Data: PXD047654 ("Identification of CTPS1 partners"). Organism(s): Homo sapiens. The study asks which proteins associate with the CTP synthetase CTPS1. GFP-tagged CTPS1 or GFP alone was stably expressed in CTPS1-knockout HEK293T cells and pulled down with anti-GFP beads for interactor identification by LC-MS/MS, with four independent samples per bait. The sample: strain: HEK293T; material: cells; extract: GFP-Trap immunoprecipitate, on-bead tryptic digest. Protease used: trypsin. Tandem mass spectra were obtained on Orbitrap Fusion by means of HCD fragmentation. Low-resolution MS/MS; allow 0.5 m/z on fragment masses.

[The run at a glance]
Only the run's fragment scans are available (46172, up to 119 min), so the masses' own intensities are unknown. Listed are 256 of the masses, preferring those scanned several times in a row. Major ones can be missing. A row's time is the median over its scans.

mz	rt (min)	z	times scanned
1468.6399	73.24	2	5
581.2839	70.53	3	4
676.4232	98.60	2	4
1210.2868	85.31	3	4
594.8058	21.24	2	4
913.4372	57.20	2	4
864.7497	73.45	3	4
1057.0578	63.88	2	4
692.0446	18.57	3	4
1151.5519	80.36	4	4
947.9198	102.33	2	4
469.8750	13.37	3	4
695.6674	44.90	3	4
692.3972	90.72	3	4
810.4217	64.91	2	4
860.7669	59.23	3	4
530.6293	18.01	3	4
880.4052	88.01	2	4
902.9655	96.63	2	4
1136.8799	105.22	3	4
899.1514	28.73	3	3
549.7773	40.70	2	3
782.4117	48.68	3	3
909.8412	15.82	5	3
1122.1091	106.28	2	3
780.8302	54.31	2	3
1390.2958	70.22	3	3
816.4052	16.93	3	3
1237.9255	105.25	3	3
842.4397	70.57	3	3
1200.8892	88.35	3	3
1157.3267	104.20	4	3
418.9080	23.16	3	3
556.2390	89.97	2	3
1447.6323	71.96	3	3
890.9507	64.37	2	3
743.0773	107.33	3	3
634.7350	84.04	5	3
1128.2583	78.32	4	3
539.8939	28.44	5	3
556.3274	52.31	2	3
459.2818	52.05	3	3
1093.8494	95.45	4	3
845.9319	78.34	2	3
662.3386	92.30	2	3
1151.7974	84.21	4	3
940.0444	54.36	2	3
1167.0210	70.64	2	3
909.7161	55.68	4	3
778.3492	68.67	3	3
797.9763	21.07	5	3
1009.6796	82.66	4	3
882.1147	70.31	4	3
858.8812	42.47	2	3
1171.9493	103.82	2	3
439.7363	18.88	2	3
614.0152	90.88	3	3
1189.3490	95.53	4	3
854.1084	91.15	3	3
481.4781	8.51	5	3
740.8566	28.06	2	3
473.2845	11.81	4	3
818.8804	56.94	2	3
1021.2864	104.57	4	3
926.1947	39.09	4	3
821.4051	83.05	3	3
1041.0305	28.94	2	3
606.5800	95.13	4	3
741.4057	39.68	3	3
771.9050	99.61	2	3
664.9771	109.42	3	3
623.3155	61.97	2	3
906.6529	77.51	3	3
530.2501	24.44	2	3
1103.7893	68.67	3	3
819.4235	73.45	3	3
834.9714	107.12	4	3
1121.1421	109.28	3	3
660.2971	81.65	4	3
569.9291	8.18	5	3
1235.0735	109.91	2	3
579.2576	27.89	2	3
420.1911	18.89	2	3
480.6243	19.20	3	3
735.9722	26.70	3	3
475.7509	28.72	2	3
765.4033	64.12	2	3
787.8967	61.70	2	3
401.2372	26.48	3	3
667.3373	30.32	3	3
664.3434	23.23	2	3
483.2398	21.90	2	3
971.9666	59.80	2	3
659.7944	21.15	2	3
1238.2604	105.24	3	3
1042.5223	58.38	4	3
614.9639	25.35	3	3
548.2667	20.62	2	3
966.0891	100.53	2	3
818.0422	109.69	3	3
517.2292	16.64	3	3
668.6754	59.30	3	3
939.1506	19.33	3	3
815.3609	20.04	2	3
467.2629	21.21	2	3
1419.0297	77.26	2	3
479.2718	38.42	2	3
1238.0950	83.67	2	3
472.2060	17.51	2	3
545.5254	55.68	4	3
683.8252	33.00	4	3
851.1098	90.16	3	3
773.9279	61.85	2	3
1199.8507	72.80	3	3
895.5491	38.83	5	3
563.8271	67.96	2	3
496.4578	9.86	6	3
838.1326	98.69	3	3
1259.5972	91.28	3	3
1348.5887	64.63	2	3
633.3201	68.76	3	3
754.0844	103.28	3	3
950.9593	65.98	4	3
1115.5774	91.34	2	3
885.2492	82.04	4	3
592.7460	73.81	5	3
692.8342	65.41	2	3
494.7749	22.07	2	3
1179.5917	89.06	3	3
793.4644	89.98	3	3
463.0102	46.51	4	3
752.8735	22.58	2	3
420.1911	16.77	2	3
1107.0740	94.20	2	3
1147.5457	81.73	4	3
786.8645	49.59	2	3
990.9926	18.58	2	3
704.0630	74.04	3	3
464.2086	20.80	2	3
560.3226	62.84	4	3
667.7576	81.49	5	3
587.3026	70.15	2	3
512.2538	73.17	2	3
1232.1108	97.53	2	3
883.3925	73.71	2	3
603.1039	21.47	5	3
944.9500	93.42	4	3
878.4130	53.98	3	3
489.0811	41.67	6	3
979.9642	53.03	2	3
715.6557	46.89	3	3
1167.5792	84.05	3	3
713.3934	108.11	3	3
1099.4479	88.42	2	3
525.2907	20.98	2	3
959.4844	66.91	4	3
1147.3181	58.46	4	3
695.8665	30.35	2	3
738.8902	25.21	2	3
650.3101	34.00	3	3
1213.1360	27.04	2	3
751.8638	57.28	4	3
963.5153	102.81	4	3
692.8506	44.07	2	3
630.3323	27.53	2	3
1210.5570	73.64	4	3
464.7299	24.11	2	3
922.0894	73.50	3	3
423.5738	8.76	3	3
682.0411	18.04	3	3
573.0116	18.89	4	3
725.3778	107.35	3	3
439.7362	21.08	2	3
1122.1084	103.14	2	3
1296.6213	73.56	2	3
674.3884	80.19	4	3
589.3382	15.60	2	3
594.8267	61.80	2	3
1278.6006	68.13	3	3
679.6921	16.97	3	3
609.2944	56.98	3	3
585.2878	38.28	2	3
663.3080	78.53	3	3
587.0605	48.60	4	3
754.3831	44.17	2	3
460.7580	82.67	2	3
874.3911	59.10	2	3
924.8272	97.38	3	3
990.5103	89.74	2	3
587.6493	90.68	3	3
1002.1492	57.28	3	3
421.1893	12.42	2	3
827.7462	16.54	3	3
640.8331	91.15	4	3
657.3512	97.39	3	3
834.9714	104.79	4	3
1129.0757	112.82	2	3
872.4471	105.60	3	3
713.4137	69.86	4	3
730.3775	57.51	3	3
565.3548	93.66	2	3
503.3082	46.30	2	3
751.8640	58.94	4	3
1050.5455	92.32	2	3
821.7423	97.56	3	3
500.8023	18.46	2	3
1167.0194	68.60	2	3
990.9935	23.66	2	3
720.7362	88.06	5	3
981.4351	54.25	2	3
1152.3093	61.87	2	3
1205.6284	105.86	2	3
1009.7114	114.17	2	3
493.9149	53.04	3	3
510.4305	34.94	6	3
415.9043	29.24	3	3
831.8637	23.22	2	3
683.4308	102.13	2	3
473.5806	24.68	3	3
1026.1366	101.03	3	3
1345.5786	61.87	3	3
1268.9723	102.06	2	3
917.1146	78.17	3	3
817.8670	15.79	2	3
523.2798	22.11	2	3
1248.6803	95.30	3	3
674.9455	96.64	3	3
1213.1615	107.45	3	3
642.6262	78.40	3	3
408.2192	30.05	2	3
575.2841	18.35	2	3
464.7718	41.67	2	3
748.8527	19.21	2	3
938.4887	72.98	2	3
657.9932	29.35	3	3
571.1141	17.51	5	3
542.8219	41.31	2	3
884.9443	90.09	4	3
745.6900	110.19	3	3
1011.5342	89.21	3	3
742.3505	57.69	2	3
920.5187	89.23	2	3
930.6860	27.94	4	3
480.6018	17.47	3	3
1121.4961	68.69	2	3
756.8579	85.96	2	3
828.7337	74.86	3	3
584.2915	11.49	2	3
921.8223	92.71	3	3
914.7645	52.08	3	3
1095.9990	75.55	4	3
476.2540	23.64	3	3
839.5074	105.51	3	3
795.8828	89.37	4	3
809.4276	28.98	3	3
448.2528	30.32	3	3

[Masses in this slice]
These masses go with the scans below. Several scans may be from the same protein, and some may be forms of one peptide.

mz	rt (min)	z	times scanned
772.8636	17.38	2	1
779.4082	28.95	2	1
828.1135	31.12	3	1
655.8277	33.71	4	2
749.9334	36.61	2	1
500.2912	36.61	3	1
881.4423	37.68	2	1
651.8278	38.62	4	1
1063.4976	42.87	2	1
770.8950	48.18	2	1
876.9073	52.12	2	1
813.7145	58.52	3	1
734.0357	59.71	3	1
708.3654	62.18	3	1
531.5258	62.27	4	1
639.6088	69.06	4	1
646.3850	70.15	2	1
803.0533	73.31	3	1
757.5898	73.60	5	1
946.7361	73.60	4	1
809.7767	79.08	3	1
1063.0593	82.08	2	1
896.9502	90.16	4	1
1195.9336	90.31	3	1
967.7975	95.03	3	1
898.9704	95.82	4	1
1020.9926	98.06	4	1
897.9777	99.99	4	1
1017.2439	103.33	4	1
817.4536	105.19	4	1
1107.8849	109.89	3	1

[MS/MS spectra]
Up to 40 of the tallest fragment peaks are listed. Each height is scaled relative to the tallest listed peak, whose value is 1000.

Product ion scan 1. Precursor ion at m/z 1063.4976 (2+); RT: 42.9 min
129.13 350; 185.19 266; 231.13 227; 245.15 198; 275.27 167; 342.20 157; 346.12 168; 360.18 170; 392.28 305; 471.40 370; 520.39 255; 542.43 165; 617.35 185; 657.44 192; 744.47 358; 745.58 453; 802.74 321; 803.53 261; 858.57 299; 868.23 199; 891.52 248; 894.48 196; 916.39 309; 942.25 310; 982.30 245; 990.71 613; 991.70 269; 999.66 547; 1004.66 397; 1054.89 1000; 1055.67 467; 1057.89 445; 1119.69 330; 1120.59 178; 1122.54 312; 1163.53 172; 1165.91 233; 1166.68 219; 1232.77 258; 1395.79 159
Top candidate: KDDEENYLDLFSHKNMK
Confidence: 99%
Peak identities: 1054.89 precursor-H2O 2+, 990.71 b16 2+ or y16-H2O 2+, 999.66 y16 2+, 1004.66 y8, 744.47 y6, 129.13 y1-H2O, 1119.69 y9, 1122.54 b9, 942.25 y15 2+, 392.28 y3, 1232.77 y10, 520.39 y4, 891.52 y7, 868.23 b14 2+, 894.48 b7, 657.44 y5, 617.35 b5, 1120.59 y9 13C, 1395.79 y11, 342.20 b3-NH3

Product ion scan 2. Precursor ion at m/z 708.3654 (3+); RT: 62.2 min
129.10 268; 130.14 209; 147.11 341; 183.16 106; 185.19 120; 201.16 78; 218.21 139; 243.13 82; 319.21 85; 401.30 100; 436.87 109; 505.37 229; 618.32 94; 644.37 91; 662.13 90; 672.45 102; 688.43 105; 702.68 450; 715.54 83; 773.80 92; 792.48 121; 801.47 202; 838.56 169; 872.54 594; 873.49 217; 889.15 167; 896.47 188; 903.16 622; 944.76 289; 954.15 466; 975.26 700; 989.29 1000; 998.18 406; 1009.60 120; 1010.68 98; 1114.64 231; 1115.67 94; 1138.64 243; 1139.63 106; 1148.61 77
Top candidate: AAERIMEAIELYREETAK
Confidence: 99%
Peak identities: 989.29 b17 2+, 903.16 b15 2+, 872.54 b8, 702.68 precursor-H2O 3+, 147.11 y1, 944.76 b16-H2O 2+, 129.10 y1-H2O, 1138.64 y9, 1114.64 b10, 505.37 y8 2+, 873.49 b8 13C, 801.47 b7, 896.47 y7, 838.56 b14 2+, 218.21 y2, 1009.60 y8, 436.87 b8 2+, 1139.63 y9 13C, 672.45 b6, 401.30 b7 2+, 1010.68 y8 13C, 618.32 y15 3+, 1115.67 b10 13C, 773.80 b13 2+, 644.37 a6, 662.13 y11 2+, 319.21 y3, 201.16 y2-NH3

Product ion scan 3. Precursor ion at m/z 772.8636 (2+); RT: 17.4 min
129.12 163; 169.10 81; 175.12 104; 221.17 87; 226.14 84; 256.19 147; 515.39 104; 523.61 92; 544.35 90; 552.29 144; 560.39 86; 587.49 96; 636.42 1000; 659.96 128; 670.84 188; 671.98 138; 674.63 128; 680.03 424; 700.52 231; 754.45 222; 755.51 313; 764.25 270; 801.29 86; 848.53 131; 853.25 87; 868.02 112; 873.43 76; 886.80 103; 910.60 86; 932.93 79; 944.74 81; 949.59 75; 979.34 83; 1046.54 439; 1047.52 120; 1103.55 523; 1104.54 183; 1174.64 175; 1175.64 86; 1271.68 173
Top candidate: VSSPAGPTEDNDLSR
Confidence: 99%
Peak identities: 636.42 y12 2+, 1103.55 y10, 1046.54 y9, 680.03 y13 2+, 764.25 precursor-H2O 2+, 670.84 y13-H2O 2+, 1104.54 y10 13C, 1174.64 y11, 1271.68 y12, 256.19 b3-H2O, 552.29 y10 2+, 848.53 y7, 1047.52 y9 13C, 175.12 y1, 1175.64 y11 13C, 169.10 b2-H2O, 949.59 y8

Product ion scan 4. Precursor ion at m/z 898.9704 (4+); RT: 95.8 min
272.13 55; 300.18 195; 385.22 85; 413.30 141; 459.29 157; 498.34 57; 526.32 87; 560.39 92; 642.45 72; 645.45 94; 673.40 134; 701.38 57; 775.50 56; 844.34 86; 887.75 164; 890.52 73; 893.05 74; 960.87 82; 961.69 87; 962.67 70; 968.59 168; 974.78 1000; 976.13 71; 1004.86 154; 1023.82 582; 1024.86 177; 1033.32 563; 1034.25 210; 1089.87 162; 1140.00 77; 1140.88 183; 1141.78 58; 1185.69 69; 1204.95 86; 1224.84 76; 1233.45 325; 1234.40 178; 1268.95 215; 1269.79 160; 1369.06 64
Top candidate: LGELLFPSSLAGETLGSFSGLRVGQADDSTKPTNK
Confidence: 99%
Peak identities: 1033.32 y20 2+, 1233.45 y24 2+, 1268.95 y25 2+, 300.18 b3, 887.75 y17 2+, 1089.87 y21 2+, 459.29 y4, 1004.86 y19 2+, 413.30 b4, 673.40 b6, 645.45 a6, 526.32 b5, 1204.95 y23 2+, 960.87 y18 2+, 1140.00 y22 2+, 890.52 y8, 1185.69 b12, 1369.06 y27 2+, 498.34 a5, 775.50 y7, 272.13 a3

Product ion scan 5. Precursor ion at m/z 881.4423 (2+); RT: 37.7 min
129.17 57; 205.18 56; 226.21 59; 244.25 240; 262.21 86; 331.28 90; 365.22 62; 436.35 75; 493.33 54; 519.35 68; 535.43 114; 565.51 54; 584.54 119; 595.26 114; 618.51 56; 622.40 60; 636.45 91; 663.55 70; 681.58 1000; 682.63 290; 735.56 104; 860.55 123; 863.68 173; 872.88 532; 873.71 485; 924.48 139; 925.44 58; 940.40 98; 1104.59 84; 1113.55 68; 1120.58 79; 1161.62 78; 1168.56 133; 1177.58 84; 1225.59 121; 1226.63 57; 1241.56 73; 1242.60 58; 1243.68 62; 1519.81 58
Top candidate: QGSWDSRDVVLSTSPK
Confidence: 90%
Peak identities: 872.88 precursor-H2O 2+, 244.25 y2, 1225.59 b11-H2O, 595.26 y11 2+, 331.28 y3, 519.35 y5, 1113.55 b10-NH3, 1243.68 b11, 622.40 b11 2+, 226.21 y2-H2O, 129.17 y1-H2O

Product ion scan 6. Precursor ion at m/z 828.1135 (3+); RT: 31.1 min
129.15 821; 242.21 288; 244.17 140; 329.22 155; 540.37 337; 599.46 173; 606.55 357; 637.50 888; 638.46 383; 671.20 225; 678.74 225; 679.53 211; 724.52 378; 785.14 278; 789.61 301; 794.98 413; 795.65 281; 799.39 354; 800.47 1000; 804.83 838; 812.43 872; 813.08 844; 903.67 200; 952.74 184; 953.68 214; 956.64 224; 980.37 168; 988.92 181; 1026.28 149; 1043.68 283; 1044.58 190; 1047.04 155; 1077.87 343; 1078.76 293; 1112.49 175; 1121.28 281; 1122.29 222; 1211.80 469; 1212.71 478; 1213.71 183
Top candidate: LKSPVLSNTTTEPASTMSPPPAKK
Confidence: 90%
Peak identities: 637.50 y6, 129.15 y1-H2O, 1211.80 y12, 724.52 y7, 606.55 y12 2+, 1077.87 y21 2+, 540.37 y5, 242.21 b2, 1043.68 y10, 1121.28 y22 2+, 671.20 y13 2+, 956.64 y9, 1044.58 y10 13C, 329.22 b3

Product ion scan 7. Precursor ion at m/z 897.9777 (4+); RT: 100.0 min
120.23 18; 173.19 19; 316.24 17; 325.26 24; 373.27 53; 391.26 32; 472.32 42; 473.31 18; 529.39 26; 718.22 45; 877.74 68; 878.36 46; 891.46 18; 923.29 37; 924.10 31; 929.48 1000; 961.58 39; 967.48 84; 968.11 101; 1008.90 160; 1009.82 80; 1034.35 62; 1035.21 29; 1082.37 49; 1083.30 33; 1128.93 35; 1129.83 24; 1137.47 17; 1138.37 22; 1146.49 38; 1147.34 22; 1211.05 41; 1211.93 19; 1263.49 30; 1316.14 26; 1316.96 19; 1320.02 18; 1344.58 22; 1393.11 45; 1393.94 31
Top candidate: AAFTVSLDPGPLEQFPHSMEPQLRQLGLPTALK
Confidence: 90%
Peak identities: 1008.90 y18 2+, 967.48 y26 3+, 373.27 b4-H2O, 1082.37 y19 2+, 718.22 y13 2+, 1393.11 y25 2+, 472.32 b5-H2O, 1146.49 y20 2+, 391.26 b4, 529.39 y5, 1344.58 y24 2+, 473.31 b5-H2O 13C

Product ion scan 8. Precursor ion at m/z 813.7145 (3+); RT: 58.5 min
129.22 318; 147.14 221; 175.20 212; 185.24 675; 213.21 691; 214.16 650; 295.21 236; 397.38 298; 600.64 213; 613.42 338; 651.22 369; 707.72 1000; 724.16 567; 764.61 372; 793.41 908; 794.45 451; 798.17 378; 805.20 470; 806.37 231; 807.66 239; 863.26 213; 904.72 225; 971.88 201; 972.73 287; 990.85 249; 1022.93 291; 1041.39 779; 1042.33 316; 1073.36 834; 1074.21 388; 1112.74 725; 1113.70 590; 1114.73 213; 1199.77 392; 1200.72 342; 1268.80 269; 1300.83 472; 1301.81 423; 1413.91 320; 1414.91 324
Top candidate: FM(ox)TTAM(ox)YDAREAIIPGSVYDR
Confidence: 90%
Peak identities: 793.41 y7, 1073.36 y19 2+, 724.16 y13 2+, 794.45 y7 13C, 397.38 y7 2+, 1022.93 y18 2+, 807.66 precursor-H2O 3+, 295.21 b2, 863.26 y15 2+ or b15-H2O 2+, 175.20 y1, 971.88 y17 2+

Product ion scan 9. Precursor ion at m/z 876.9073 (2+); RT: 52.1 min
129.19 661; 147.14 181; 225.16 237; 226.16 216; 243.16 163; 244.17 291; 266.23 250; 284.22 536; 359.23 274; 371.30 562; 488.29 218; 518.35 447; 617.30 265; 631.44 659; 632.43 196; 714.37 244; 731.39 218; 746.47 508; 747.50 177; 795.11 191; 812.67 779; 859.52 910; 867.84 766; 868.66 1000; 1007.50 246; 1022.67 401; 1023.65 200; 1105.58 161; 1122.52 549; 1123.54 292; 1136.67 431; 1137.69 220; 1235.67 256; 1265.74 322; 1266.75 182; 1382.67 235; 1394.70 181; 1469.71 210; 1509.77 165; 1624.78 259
Relative to scan 1, this peptide measures about 373.18 Da lighter. The peaks in common include scan 1's b5 and b9. Shifted by that mass: that scan's y4 to 147.14 (y1 here), y5 to 284.22 (y2 here), y6 to 371.30 (y3 here), y7 to 518.35 (y4 here), y8 to 631.44 (y5 here).
Top candidate: KDDEENYLDLFSHK
Confidence: 99%
Peak identities: 859.52 y7, 867.84 precursor-H2O 2+, 129.19 y1-H2O, 631.44 y5, 371.30 y3, 1122.52 b9, 284.22 y2, 746.47 y6, 518.35 y4, 1136.67 y9, 1022.67 y8, 1265.74 y10, 1123.54 b9 13C, 244.17 b2, 359.23 b3, 617.30 b5, 1624.78 y13, 1235.67 b10, 266.23 y2-H2O, 1007.50 b8, 714.37 b6-NH3, 1382.67 b11, 1137.69 y9 13C, 488.29 b4, 731.39 b6, 1469.71 b12, 1023.65 y8 13C, 632.43 y5 13C, 795.11 b13-H2O 2+, 1266.75 y10 13C, 147.14 y1, 1394.70 y11, 747.50 y6 13C, 1509.77 y12, 1105.58 b9-NH3

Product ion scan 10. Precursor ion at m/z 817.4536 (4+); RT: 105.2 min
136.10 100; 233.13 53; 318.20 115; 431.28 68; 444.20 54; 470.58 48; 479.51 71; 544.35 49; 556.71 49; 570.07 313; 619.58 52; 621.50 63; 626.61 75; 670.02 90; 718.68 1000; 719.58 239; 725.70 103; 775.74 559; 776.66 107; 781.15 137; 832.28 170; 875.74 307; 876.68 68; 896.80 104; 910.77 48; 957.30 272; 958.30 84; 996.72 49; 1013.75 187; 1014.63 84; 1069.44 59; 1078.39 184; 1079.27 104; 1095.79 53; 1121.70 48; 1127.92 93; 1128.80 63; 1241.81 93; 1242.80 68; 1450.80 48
Top candidate: AVFLLQNNLVELYSLNPSLPTPQPVRTSR
Confidence: 99%
Peak identities: 718.68 y13 2+, 775.74 y14 2+, 570.07 y10 2+, 875.74 y16 2+, 957.30 y17 2+, 1013.75 y18 2+ or b9, 1078.39 y19 2+, 832.28 y15 2+, 318.20 b3, 136.10 immonium Y, 1241.81 b11, 1127.92 y20 2+, 670.02 y12 2+, 626.61 y11 2+, 431.28 b4, 1242.80 b11 13C, 621.50 b11 2+, 1095.79 b10-NH3, 996.72 b9-NH3, 544.35 b5, 1121.70 y10-NH3

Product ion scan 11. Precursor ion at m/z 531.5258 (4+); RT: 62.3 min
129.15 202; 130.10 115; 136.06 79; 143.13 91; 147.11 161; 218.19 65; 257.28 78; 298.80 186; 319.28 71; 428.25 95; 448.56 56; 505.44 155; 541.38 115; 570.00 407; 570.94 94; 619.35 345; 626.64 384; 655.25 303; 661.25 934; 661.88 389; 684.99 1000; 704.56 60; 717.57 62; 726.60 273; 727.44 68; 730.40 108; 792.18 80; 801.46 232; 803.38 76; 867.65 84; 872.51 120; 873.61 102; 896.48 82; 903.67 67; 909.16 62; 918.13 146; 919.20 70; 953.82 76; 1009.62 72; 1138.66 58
Same neutral mass as scan 2, at another charge and at about the same time. Recurring here: that scan's y1, y2, y3, y7, y8, y8 2+, y9 and y11 2+.
Top candidate: AAERIMEAIELYREETAK
Confidence: 99%
Peak identities: 684.99 y17 3+, 661.25 y16 3+, 570.00 y9 2+, 661.88 y11 2+, 626.64 y10 2+, 726.60 y12 2+, 801.46 b7, 129.15 y1-H2O, 147.11 y1, 505.44 y8 2+, 872.51 b8, 541.38 b5, 428.25 b4, 143.13 b2, 896.48 y7, 792.18 y13 2+, 136.06 immonium Y, 953.82 b16 2+, 1009.62 y8, 319.28 y3, 218.19 y2, 717.57 y12-H2O 2+, 1138.66 y9

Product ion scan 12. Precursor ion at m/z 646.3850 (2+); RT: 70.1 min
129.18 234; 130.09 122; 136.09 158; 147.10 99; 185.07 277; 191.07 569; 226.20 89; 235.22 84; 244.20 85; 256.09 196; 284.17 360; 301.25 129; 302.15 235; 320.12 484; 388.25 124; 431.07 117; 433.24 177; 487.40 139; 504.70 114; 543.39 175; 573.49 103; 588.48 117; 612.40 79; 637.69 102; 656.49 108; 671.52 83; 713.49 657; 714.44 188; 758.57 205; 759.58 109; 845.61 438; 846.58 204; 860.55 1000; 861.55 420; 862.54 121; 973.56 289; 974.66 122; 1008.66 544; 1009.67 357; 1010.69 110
Top candidate: (ac)-AAVYSGISLKLK
Confidence: 99%
Peak identities: 1008.66 y9, 845.61 y8, 284.17 b3, 1009.67 y9 13C, 185.07 b2, 129.18 y1-H2O, 758.57 y7, 846.58 y8 13C, 256.09 a3, 136.09 immonium Y, 388.25 y3, 588.48 y5, 759.58 y7 13C, 637.69 precursor-H2O 2+, 147.10 y1

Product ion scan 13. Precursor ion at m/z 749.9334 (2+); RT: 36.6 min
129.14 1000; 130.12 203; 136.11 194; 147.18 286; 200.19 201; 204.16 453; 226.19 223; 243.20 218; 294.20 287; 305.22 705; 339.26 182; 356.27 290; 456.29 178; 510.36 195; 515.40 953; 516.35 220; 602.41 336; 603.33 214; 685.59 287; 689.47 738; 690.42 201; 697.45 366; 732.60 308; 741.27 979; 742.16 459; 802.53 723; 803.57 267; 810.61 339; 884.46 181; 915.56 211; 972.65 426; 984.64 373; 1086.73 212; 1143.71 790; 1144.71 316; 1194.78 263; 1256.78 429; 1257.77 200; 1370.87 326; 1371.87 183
Top candidate: KNIGNGIISSPLTGK
Confidence: 99%
Peak identities: 129.14 y1-H2O, 741.27 precursor-H2O 2+, 515.40 y5, 1143.71 y12, 689.47 y7, 802.53 y8, 305.22 y3, 204.16 y2, 1256.78 y13, 972.65 y10, 984.64 b10, 697.45 b7, 810.61 b8, 602.41 y6, 1370.87 y14, 1144.71 y12 13C, 356.27 b3, 147.18 y1, 803.57 y8 13C, 1194.78 b12, 226.19 b2-NH3, 516.35 y5 13C, 243.20 b2, 1086.73 y11, 915.56 y9, 690.42 y7 13C, 1257.77 y13 13C, 510.36 b5-NH3, 1371.87 y14 13C, 339.26 b3-NH3

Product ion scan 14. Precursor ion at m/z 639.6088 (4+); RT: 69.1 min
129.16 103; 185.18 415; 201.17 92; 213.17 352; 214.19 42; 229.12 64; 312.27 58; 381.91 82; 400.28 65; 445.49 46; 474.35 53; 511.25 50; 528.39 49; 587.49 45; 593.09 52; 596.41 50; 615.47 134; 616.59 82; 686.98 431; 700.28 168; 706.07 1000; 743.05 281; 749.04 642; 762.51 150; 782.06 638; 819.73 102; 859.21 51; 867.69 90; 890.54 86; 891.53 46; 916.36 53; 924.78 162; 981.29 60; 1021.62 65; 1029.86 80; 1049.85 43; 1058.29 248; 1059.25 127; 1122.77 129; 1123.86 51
Top candidate: VLVEGPLNNLRESLMQFSKPRK
Confidence: 99%
Peak identities: 706.07 y18 3+, 749.04 y19 3+, 782.06 y20 3+, 686.98 y17 3+, 185.18 a2, 213.17 b2, 743.05 y19-H2O 3+ or y19-NH3 3+, 1058.29 y18 2+, 924.78 y15 2+, 762.51 y6, 615.47 y5, 1122.77 y19 2+, 129.16 y1-H2O, 819.73 y21 3+, 867.69 y14 2+, 890.54 y7, 381.91 y6 2+, 1029.86 y17 2+, 400.28 y3, 1021.62 y8, 981.29 y16 2+, 312.27 b3, 528.39 y4, 891.53 y7 13C

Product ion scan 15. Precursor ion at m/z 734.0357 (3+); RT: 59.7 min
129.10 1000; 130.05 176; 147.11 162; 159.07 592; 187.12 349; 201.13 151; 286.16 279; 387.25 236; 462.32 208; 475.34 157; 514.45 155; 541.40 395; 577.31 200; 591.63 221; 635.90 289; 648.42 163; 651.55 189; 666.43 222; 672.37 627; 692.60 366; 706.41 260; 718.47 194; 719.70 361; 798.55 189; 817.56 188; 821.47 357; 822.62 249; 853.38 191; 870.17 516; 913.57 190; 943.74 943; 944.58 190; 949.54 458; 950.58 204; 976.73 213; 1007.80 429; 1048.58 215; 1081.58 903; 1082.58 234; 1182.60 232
Top candidate: SVKFWDFELVKDENSTQK
Confidence: 99%
Peak identities: 129.10 y1-H2O, 943.74 y15 2+, 672.37 y16 3+, 159.07 immonium W, 870.17 y14 2+, 949.54 y8, 1007.80 y16 2+, 719.70 y12 2+, 821.47 y7, 187.12 b2, 706.41 y6, 1048.58 y9, 462.32 b4, 950.58 y8 13C, 577.31 y5, 648.42 b5, 147.11 y1, 475.34 y8 2+

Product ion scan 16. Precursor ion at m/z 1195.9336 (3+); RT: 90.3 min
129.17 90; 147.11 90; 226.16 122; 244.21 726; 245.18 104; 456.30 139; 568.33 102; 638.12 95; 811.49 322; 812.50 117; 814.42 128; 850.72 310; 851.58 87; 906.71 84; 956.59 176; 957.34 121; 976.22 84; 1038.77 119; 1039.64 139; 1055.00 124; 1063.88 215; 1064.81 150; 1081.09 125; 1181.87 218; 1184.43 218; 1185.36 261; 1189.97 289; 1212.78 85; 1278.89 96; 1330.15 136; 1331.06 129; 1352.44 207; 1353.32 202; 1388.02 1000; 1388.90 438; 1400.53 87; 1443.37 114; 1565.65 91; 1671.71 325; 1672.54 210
Top candidate: RLITGASDSELRVWDIAYLQEIEDPEEPDPK selected as M+1
Confidence: 90%
Peak identities: 1388.02 b24 2+, 244.21 y2, 1671.71 b29 2+, 811.49 y7, 850.72 b15 2+, 1189.97 precursor-H2O 3+, 456.30 y4, 1330.15 b23 2+, 814.42 b8, 226.16 y2-H2O, 812.50 y7 13C, 568.33 y5-NH3, 1565.65 b27 2+, 129.17 a1 or y1-H2O, 147.11 y1, 1212.78 y20-H2O 2+

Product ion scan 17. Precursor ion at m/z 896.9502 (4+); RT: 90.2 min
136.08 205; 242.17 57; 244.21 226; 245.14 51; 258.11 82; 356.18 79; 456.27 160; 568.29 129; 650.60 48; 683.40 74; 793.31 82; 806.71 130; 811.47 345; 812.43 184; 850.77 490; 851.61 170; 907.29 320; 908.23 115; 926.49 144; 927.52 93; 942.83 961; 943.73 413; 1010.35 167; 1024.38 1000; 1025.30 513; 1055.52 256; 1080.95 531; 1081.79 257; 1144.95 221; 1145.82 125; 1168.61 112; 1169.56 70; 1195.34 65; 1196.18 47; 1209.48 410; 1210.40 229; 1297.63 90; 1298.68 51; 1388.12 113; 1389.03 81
Top candidate: RLITGASDSELRVWDIAYLQEIEDPEEPDPK
Confidence: 99%
Peak identities: 1024.38 b18 2+, 942.83 b17 2+, 1080.95 b19 2+, 850.77 b15 2+, 1209.48 b21 2+, 811.47 y7, 907.29 b16 2+, 1055.52 y9, 244.21 y2, 1144.95 b20 2+, 136.08 immonium Y, 812.43 y7 13C, 456.27 y4, 926.49 y8, 806.71 b21 3+, 568.29 y5-NH3, 1388.12 b24 2+, 1168.61 y10, 927.52 y8 13C, 1297.63 y11, 793.31 b14 2+ or y7-H2O, 683.40 b18 3+, 1169.56 y10 13C, 242.17 a2, 1298.68 y11 13C, 650.60 b12 2+

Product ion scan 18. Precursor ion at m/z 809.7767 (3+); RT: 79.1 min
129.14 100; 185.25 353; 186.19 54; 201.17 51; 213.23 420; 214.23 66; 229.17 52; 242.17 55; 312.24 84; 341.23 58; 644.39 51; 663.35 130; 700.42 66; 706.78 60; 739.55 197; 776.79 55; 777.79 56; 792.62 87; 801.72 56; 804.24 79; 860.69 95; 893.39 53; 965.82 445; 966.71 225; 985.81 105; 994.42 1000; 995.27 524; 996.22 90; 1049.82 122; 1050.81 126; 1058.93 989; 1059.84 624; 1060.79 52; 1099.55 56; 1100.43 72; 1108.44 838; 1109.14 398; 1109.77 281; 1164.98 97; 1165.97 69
Compared with scan 14, the neutral mass is about 128.10 Da lighter. Recurring here: that scan's b2 and b3. Shifted by that mass, divided by the ion's charge: that scan's y8 to 893.39 (y7 here), y15 2+ to 860.69 (y14 2+ here), y17 2+ to 965.82 (y16 2+ here), y17 3+ to 644.39 (y16 3+ here), y18 2+ to 994.42 (y17 2+ here).
Top candidate: VLVEGPLNNLRESLMQFSKPR
Confidence: 90%
Peak identities: 994.42 y17 2+, 1058.93 y18 2+, 1108.44 y19 2+, 965.82 y16 2+, 213.23 b2, 185.25 a2, 739.55 y19 3+, 663.35 y17 3+, 1049.82 b10 or y18-H2O 2+, 1164.98 y20 2+, 860.69 y14 2+, 312.24 b3, 893.39 y7, 644.39 y16 3+

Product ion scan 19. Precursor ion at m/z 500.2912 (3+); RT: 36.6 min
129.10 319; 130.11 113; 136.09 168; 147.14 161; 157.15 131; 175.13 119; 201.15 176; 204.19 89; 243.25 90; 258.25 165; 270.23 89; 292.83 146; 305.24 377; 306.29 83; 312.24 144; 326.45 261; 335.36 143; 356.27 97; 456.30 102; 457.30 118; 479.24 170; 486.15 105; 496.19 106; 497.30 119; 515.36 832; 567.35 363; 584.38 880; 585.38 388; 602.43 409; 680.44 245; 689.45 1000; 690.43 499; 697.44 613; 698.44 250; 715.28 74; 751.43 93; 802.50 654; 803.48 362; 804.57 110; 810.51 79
The same neutral mass as scan 13, at another charge and at about the same time. The peaks in common include scan 13's b8, y1, y2, y3, y5, y6, y7 and y8.
Top candidate: KNIGNGIISSPLTGK
Confidence: 99%
Peak identities: 689.45 y7, 584.38 b6, 515.36 y5, 802.50 y8, 697.44 b7, 690.43 y7 13C, 602.43 y6, 585.38 b6 13C, 305.24 y3, 567.35 b6-NH3, 803.48 y8 13C, 129.10 y1-H2O, 698.44 b7 13C, 680.44 b7-NH3, 258.25 y5 2+, 147.14 y1, 292.83 b6 2+, 497.30 y5-H2O, 356.27 b3, 243.25 b2, 204.19 y2, 810.51 b8

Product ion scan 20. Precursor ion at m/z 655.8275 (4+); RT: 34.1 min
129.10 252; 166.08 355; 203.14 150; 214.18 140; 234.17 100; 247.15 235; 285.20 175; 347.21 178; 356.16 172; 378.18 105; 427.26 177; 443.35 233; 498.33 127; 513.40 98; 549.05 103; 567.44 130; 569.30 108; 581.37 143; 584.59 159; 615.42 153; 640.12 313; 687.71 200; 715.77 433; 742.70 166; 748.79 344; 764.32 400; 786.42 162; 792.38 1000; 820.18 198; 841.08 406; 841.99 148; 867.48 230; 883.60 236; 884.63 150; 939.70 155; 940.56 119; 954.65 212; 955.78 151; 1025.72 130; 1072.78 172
Top candidate: VM(ox)MVALGRSPSDEYKDNLHQVSK
Confidence: 75%
Alternatives: VMM(ox)VALGRSPSDEYKDNLHQVSK, probability 15%
Positional isomers that this scan does not fully resolve.
Peak identities, assuming the first: 792.38 y21 3+, 715.77 y19 3+, 841.08 b15 2+, 748.79 y20 3+, 129.10 y1-H2O, 247.15 b2, 443.35 y4-H2O, 356.16 y6 2+, 1072.78 y19 2+, 581.37 y5-NH3, 378.18 b3, 234.17 y2

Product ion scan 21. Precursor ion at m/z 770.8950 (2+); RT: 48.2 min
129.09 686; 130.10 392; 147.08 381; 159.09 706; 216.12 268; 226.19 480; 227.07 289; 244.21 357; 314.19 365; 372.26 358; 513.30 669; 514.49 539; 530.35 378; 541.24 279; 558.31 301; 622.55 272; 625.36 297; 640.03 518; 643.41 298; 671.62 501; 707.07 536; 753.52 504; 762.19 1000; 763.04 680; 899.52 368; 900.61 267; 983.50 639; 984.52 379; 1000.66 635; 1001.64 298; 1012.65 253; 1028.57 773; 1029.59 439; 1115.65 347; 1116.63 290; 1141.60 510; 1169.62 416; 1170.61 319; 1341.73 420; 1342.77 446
Top candidate: (pyro)-QWGWTQGRWPKK
Confidence: 95%
Peak identities: 762.19 precursor-H2O 2+, 159.09 immonium W, 129.09 y1-H2O, 513.30 a4, 983.50 b8, 1000.66 y8, 1169.62 b9, 147.08 y1, 984.52 b8 13C, 899.52 y7, 372.26 y3, 1170.61 b9 13C, 558.31 y4, 1001.64 y8 13C, 625.36 b5-NH3, 541.24 b4, 622.55 y10 2+, 900.61 y7 13C

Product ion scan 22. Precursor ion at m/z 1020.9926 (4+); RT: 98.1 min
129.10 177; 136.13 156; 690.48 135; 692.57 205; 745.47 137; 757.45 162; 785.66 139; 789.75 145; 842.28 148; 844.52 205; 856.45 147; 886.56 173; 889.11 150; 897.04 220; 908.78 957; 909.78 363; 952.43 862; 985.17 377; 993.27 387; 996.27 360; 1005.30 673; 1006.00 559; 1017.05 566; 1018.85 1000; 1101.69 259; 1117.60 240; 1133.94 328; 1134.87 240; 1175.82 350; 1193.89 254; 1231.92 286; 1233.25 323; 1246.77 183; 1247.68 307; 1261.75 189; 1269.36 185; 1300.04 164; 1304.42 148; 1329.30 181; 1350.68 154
Top candidate: M(ox)EPENKYLPELM(ox)AEKDSLDPSFTHAMQLLTAEIEK
Confidence: 85%
Peak identities: 908.78 y16 2+ or b7, 1175.82 y10, 1133.94 b19 2+, 1247.68 b10, 1231.92 b32 3+, 1101.69 b9-NH3, 1193.89 y31 3+, 692.57 y12 2+, 1269.36 y33 3+ or b33 3+, 1246.77 y11, 129.10 y1-H2O, 136.13 immonium Y, 785.66 y7-H2O, 745.47 b6, 690.48 y6

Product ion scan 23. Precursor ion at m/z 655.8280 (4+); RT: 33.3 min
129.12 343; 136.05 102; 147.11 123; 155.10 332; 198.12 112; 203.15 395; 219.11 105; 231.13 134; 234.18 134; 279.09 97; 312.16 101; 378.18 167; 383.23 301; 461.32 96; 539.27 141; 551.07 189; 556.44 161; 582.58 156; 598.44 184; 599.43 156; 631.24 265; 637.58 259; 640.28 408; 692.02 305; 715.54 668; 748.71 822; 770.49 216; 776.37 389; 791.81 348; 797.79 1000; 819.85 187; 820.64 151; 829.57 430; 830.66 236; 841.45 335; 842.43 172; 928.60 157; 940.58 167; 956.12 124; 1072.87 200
Top candidate: VMM(ox)VALGRSPSDEYKDNLHQVSK
Confidence: 95%
Peak identities: 797.79 y21 3+, 748.71 y20 3+, 715.54 y19 3+, 203.15 a2, 129.12 y1-H2O, 692.02 y18 3+, 631.24 b12 2+, 637.58 b17 3+, 1072.87 y19 2+, 598.44 y5, 378.18 b3, 940.58 y8, 234.18 y2, 231.13 b2, 147.11 y1, 136.05 immonium Y, 461.32 y4

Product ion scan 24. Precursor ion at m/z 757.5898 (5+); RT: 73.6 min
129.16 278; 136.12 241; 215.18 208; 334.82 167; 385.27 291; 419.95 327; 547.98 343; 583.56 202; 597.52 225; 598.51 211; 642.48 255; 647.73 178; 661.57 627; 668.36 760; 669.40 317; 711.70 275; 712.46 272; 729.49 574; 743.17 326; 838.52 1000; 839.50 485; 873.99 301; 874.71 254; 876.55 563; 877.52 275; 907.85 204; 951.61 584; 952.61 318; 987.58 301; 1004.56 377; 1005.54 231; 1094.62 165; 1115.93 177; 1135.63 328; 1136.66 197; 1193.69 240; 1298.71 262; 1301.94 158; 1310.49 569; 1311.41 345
Top candidate: AGAKPDQIGIITPYEGQRSYLVQYMQFSGSLHTK
Confidence: 90%
Peak identities: 838.52 b9, 668.36 b7, 951.61 b10, 729.49 y7, 1310.49 y22 2+, 876.55 y8, 839.50 b9 13C, 1004.56 y9, 1135.63 y10, 419.95 b9 2+, 952.61 b10 13C, 669.40 b7 13C, 873.99 y22 3+, 987.58 y9-NH3, 385.27 y3, 129.16 b2, 877.52 y8 13C, 1298.71 y11, 642.48 y6, 136.12 immonium Y, 1005.54 y9 13C, 907.85 y23 3+, 583.56 b12 2+, 1136.66 y10 13C, 1115.93 y19 2+, 334.82 b7 2+

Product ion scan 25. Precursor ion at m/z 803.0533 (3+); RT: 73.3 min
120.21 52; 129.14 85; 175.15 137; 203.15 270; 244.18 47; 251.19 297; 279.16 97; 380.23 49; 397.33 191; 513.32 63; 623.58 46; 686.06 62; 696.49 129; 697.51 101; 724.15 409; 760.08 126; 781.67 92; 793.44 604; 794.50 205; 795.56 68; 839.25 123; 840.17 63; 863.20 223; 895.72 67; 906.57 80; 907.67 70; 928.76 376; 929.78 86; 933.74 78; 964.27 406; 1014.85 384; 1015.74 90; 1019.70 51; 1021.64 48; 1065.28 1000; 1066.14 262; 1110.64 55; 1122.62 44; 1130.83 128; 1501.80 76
Compared with scan 8, this peptide measures about 31.98 Da lighter. Shared peaks include that scan's y1, y7, y7 2+ and y13 2+.
Top candidate: FMTTAMYDAREAIIPGSVYDR
Confidence: 99%
Peak identities: 1065.28 y19 2+, 793.44 y7, 724.15 y13 2+, 964.27 y17 2+, 1014.85 y18 2+, 928.76 y16 2+ or b17 2+, 251.19 a2, 863.20 y15 2+, 794.50 y7 13C, 397.33 y7 2+, 175.15 y1, 696.49 y6, 1130.83 y20 2+, 279.16 b2, 781.67 y14 2+, 906.57 y8, 1501.80 b13, 686.06 b12-H2O 2+, 1019.70 y9, 380.23 b3

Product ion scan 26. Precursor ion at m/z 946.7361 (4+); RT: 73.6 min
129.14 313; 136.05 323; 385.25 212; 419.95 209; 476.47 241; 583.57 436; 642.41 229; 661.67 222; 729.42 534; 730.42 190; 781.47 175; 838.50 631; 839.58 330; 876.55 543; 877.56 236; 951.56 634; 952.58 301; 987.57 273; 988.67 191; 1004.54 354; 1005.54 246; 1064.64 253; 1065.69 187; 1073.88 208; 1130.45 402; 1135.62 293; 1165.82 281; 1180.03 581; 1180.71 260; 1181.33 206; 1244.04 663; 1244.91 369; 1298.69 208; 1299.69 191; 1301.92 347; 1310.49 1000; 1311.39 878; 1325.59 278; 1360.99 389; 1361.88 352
The same neutral mass as scan 24, in a different charge state and at about the same time. Shared peaks include scan 24's y3, y6, y7, y8, y9, y10, y11 and y22 2+.
Top candidate: AGAKPDQIGIITPYEGQRSYLVQYMQFSGSLHTK
Confidence: 99%
Peak identities: 1310.49 y22 2+, 1244.04 b23 2+, 951.56 b10, 838.50 b9, 876.55 y8, 729.42 y7, 583.57 b12 2+, 1130.45 b21 2+, 1360.99 y23 2+, 1004.54 y9, 839.58 b9 13C, 136.05 immonium Y, 129.14 b2, 952.58 b10 13C, 1135.62 y10, 1165.82 b12, 1325.59 b24 2+, 987.57 y9-NH3, 1064.64 b11, 1005.54 y9 13C, 476.47 b10 2+, 877.56 y8 13C, 642.41 y6, 385.25 y3, 419.95 b9 2+, 1298.69 y11, 1073.88 b20 2+, 988.67 y9-NH3 13C, 1299.69 y11 13C, 730.42 y7 13C, 1065.69 b11 13C, 781.47 b8

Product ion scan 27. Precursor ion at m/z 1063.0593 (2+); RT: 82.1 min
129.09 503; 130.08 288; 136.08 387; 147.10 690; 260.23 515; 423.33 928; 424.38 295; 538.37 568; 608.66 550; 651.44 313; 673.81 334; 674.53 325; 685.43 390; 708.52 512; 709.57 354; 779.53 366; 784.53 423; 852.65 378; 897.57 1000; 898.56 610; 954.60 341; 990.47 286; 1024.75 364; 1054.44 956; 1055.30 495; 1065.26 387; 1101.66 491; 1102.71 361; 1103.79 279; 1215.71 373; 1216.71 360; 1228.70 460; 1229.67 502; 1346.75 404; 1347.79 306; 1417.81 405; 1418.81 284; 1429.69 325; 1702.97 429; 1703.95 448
Top candidate: VSQVRDVIGFNMAGLDYLK
Confidence: 99%
Peak identities: 897.57 b8, 1054.44 precursor-H2O 2+, 423.33 y3, 147.10 y1, 898.56 b8 13C, 538.37 y4, 260.23 y2, 708.52 y6, 129.09 y1-H2O, 1101.66 b10, 1228.70 y11, 1703.95 b16 13C, 1702.97 b16, 784.53 b7, 1417.81 b13, 1346.75 b12, 685.43 b6, 136.08 immonium Y, 1215.71 b11, 779.53 y7, 1024.75 y9, 1102.71 b10 13C, 1216.71 b11 13C, 954.60 b9, 651.44 y5, 1347.79 b12 13C, 424.38 y3 13C, 990.47 b18 2+, 1418.81 b13 13C

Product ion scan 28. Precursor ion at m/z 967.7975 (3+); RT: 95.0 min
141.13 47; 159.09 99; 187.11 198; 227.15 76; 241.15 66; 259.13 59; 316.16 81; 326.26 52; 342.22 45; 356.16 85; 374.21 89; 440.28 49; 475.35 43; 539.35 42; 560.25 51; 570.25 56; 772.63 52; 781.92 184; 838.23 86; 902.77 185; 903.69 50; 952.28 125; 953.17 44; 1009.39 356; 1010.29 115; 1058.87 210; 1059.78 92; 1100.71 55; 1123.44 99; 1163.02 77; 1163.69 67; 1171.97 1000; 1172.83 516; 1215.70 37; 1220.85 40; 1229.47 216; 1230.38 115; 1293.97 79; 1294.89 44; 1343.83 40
Top candidate: GEEEDPEVNVEMSLQDEIQRVTNIK
Confidence: 99%
Peak identities: 1171.97 y20 2+, 1009.39 y17 2+, 1229.47 y21 2+, 1058.87 y18 2+, 187.11 b2, 902.77 y15 2+, 952.28 y16 2+, 1123.44 y19 2+, 159.09 a2, 374.21 y3, 838.23 y14 2+, 356.16 y3-H2O, 316.16 b3, 1293.97 y22 2+, 1100.71 y9, 772.63 y13 2+, 560.25 b5, 475.35 y4, 1343.83 y11, 1215.70 y10

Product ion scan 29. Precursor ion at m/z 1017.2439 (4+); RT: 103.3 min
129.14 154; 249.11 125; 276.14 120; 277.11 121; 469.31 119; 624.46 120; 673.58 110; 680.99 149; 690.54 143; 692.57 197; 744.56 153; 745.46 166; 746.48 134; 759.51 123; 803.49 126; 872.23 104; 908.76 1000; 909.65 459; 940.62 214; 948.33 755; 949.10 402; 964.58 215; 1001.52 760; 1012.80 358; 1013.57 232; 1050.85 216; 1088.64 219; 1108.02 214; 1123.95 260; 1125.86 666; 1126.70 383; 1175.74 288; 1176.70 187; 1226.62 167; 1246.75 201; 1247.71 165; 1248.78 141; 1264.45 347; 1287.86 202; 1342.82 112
Top candidate: M(ox)EPENKYLPELMAEKDSLDPSFTHAMQLLTAEIEK selected as M+1
Confidence: 85%
Alternatives: M(ox)EPEN(deam)KYLPELMAEKDSLDPSFTHAMQLLTAEIEK, probability 5%
Peak identities, assuming the first: 908.76 y16 2+, 1125.86 b19 2+, 1012.80 precursor-H2O 4+, 1175.74 y10, 1123.95 y20 2+, 1088.64 b28 3+, 1050.85 b27 3+, 964.58 b25 3+, 940.62 b24 3+ or y25 3+, 1108.02 y29 3+, 1287.86 y23 2+, 1246.75 y11, 692.57 y12 2+, 1176.70 y10 13C, 1226.62 b32 3+, 745.46 b6, 129.14 y1-H2O, 680.99 b11 2+, 690.54 y6, 803.49 y7, 277.11 b2, 276.14 y2, 1342.82 b11-H2O

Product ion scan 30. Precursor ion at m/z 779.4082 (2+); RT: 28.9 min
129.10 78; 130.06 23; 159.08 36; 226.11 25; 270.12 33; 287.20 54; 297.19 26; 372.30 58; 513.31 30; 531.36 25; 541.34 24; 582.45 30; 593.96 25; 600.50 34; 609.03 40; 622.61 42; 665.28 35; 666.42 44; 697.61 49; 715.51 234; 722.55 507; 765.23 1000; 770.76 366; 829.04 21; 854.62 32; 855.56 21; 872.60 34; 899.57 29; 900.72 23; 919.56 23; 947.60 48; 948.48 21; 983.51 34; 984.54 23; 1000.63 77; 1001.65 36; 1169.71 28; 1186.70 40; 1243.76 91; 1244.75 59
Top candidate: QWGWTQGRWPKK
Confidence: 99%
Peak identities: 770.76 precursor-H2O 2+, 715.51 y11 2+, 1243.76 y10, 129.10 y1-H2O, 1244.75 y10 13C, 287.20 a2, 622.61 y10 2+, 159.08 immonium W, 983.51 b8-NH3, 899.57 y7, 297.19 b2-H2O, 541.34 b4-NH3, 984.54 b8-NH3 13C

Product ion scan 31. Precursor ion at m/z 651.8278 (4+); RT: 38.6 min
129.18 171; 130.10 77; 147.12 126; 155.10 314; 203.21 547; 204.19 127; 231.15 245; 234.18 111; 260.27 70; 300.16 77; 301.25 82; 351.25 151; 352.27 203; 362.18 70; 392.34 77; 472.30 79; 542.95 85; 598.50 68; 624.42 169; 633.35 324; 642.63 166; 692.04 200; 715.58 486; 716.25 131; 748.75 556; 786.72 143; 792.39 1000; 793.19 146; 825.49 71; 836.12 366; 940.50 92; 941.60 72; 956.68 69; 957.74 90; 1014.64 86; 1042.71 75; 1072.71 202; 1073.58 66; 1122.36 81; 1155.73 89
Compared with scan 23, the neutral mass is about 16.00 Da lighter. The peaks in common include that scan's b2, y1, y2, y5, y8, y18 3+ and y20 3+. Moved by the same mass, divided by the ion's charge: that scan's b3 to 362.18, y21 3+ to 792.39.
Top candidate: VMMVALGRSPSDEYKDNLHQVSK
Confidence: 99%
Peak identities: 792.39 y21 3+, 748.75 y20 3+, 203.21 a2, 715.58 y19 3+ or b19 3+, 836.12 y22 3+, 231.15 b2, 1072.71 y19 2+ or b19 2+, 692.04 y18 3+, 129.18 y1-H2O, 147.12 y1, 234.18 y2, 940.50 y8, 1014.64 a10, 1122.36 y20 2+, 300.16 y5 2+, 1042.71 b10, 825.49 y7, 362.18 b3, 598.50 y5

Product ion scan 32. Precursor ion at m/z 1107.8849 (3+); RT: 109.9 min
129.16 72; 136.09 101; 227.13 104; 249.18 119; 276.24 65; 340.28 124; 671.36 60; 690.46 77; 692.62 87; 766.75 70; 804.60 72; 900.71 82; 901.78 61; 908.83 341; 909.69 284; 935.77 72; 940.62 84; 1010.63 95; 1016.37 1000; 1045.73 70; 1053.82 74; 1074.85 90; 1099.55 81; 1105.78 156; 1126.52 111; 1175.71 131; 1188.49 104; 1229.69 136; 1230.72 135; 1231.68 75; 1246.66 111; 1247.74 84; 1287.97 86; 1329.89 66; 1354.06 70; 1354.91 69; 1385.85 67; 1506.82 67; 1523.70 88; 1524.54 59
Top candidate: YLPELMAEKDSLDPSFTHAMQLLTAEIEK selected as M+1
Confidence: 75%
Peak identities: 908.83 y16 2+, 1229.69 y11-NH3, 1175.71 y10, 249.18 a2, 1246.66 y11, 136.09 immonium Y, 1523.70 b27 2+, 692.62 y12 2+ or b18 3+, 1287.97 y23 2+, 940.62 y25 3+, 1247.74 y11 13C, 690.46 y6, 129.16 y1-H2O, 276.24 y2

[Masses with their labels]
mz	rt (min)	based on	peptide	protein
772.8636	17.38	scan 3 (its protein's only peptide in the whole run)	VSSPAGPTEDNDLSR	PALB2 (rests on one peptide)
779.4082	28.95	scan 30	QWGWTQGRWPKK	RPL17
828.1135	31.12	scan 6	LKSPVLSNTTTEPASTMSPPPAKK	USP36
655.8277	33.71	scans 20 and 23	VMM(ox)VALGRSPSDEYKDNLHQVSK	MRTO4
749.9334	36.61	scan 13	KNIGNGIISSPLTGK	USP36
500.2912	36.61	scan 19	KNIGNGIISSPLTGK	USP36
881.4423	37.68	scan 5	QGSWDSRDVVLSTSPK	USP36
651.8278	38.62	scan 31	VMMVALGRSPSDEYKDNLHQVSK	MRTO4
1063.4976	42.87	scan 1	KDDEENYLDLFSHKNMK	KHDRBS1
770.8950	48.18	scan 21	(pyro)-QWGWTQGRWPKK	RPL17
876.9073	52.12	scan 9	KDDEENYLDLFSHK	KHDRBS1
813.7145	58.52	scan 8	FM(ox)TTAM(ox)YDAREAIIPGSVYDR	UPF1
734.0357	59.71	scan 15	SVKFWDFELVKDENSTQK	WDR3
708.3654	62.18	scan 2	AAERIMEAIELYREETAK	WDR3
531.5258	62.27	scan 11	AAERIMEAIELYREETAK	WDR3
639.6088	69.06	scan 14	VLVEGPLNNLRESLMQFSKPRK	UPF1
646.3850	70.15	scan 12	(ac)-AAVYSGISLKLK	URB2
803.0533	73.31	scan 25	FMTTAMYDAREAIIPGSVYDR	UPF1
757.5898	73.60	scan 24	AGAKPDQIGIITPYEGQRSYLVQYMQFSGSLHTK	UPF1
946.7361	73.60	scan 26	AGAKPDQIGIITPYEGQRSYLVQYMQFSGSLHTK	UPF1
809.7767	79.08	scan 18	VLVEGPLNNLRESLMQFSKPR	UPF1
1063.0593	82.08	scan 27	VSQVRDVIGFNMAGLDYLK	WDR3
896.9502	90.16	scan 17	RLITGASDSELRVWDIAYLQEIEDPEEPDPK	WDR3
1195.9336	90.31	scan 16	RLITGASDSELRVWDIAYLQEIEDPEEPDPK selected as M+1	WDR3
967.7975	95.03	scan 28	GEEEDPEVNVEMSLQDEIQRVTNIK	WDR3
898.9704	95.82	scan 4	LGELLFPSSLAGETLGSFSGLRVGQADDSTKPTNK	NUP214
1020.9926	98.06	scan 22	M(ox)EPENKYLPELM(ox)AEKDSLDPSFTHAMQLLTAEIEK	KHDRBS1
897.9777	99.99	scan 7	AAFTVSLDPGPLEQFPHSMEPQLRQLGLPTALK	MRTO4
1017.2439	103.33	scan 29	M(ox)EPENKYLPELMAEKDSLDPSFTHAMQLLTAEIEK selected as M+1 (modification uncertain)	KHDRBS1
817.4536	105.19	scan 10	AVFLLQNNLVELYSLNPSLPTPQPVRTSR	WDR3
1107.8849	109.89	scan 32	YLPELMAEKDSLDPSFTHAMQLLTAEIEK selected as M+1 (uncertain)	KHDRBS1, if the peptide is right

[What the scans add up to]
- Scans 1, 9, 22 and 29: 3 peptides of KH domain-containing, RNA-binding, signal transduction-associated protein 1 (KHDRBS1, Q07666). These scans cover residues 97-131 and 139-155 of its 443 residues. Scan 32 may belong here too.
- Scans 2, 10, 11, 15, 16, 17, 27 and 28: 6 peptides of WD repeat-containing protein 3 (WDR3, Q9UNX4). These scans cover residues 205-235, 336-360, 380-408, 519-536, 756-773 and 888-906 of its 943 residues.
- Scans 5, 6, 13 and 19: 3 peptides of Ubiquitin carboxyl-terminal hydrolase 36 (USP36, Q9P275). These scans cover residues 455-469, 569-584 and 665-688 of its 1123 residues.
- Scans 7, 20, 23 and 31: 2 peptides of mRNA turnover protein 4 homolog (MRTO4, Q9UKD2). These scans cover residues 72-94 and 131-163 of its 239 residues.
- Scans 8, 14, 18, 24, 25 and 26: 4 peptides of Regulator of nonsense transcripts 1 (UPF1, Q92900). These scans cover residues 794-827, 908-929 and 940-960 of its 1129 residues.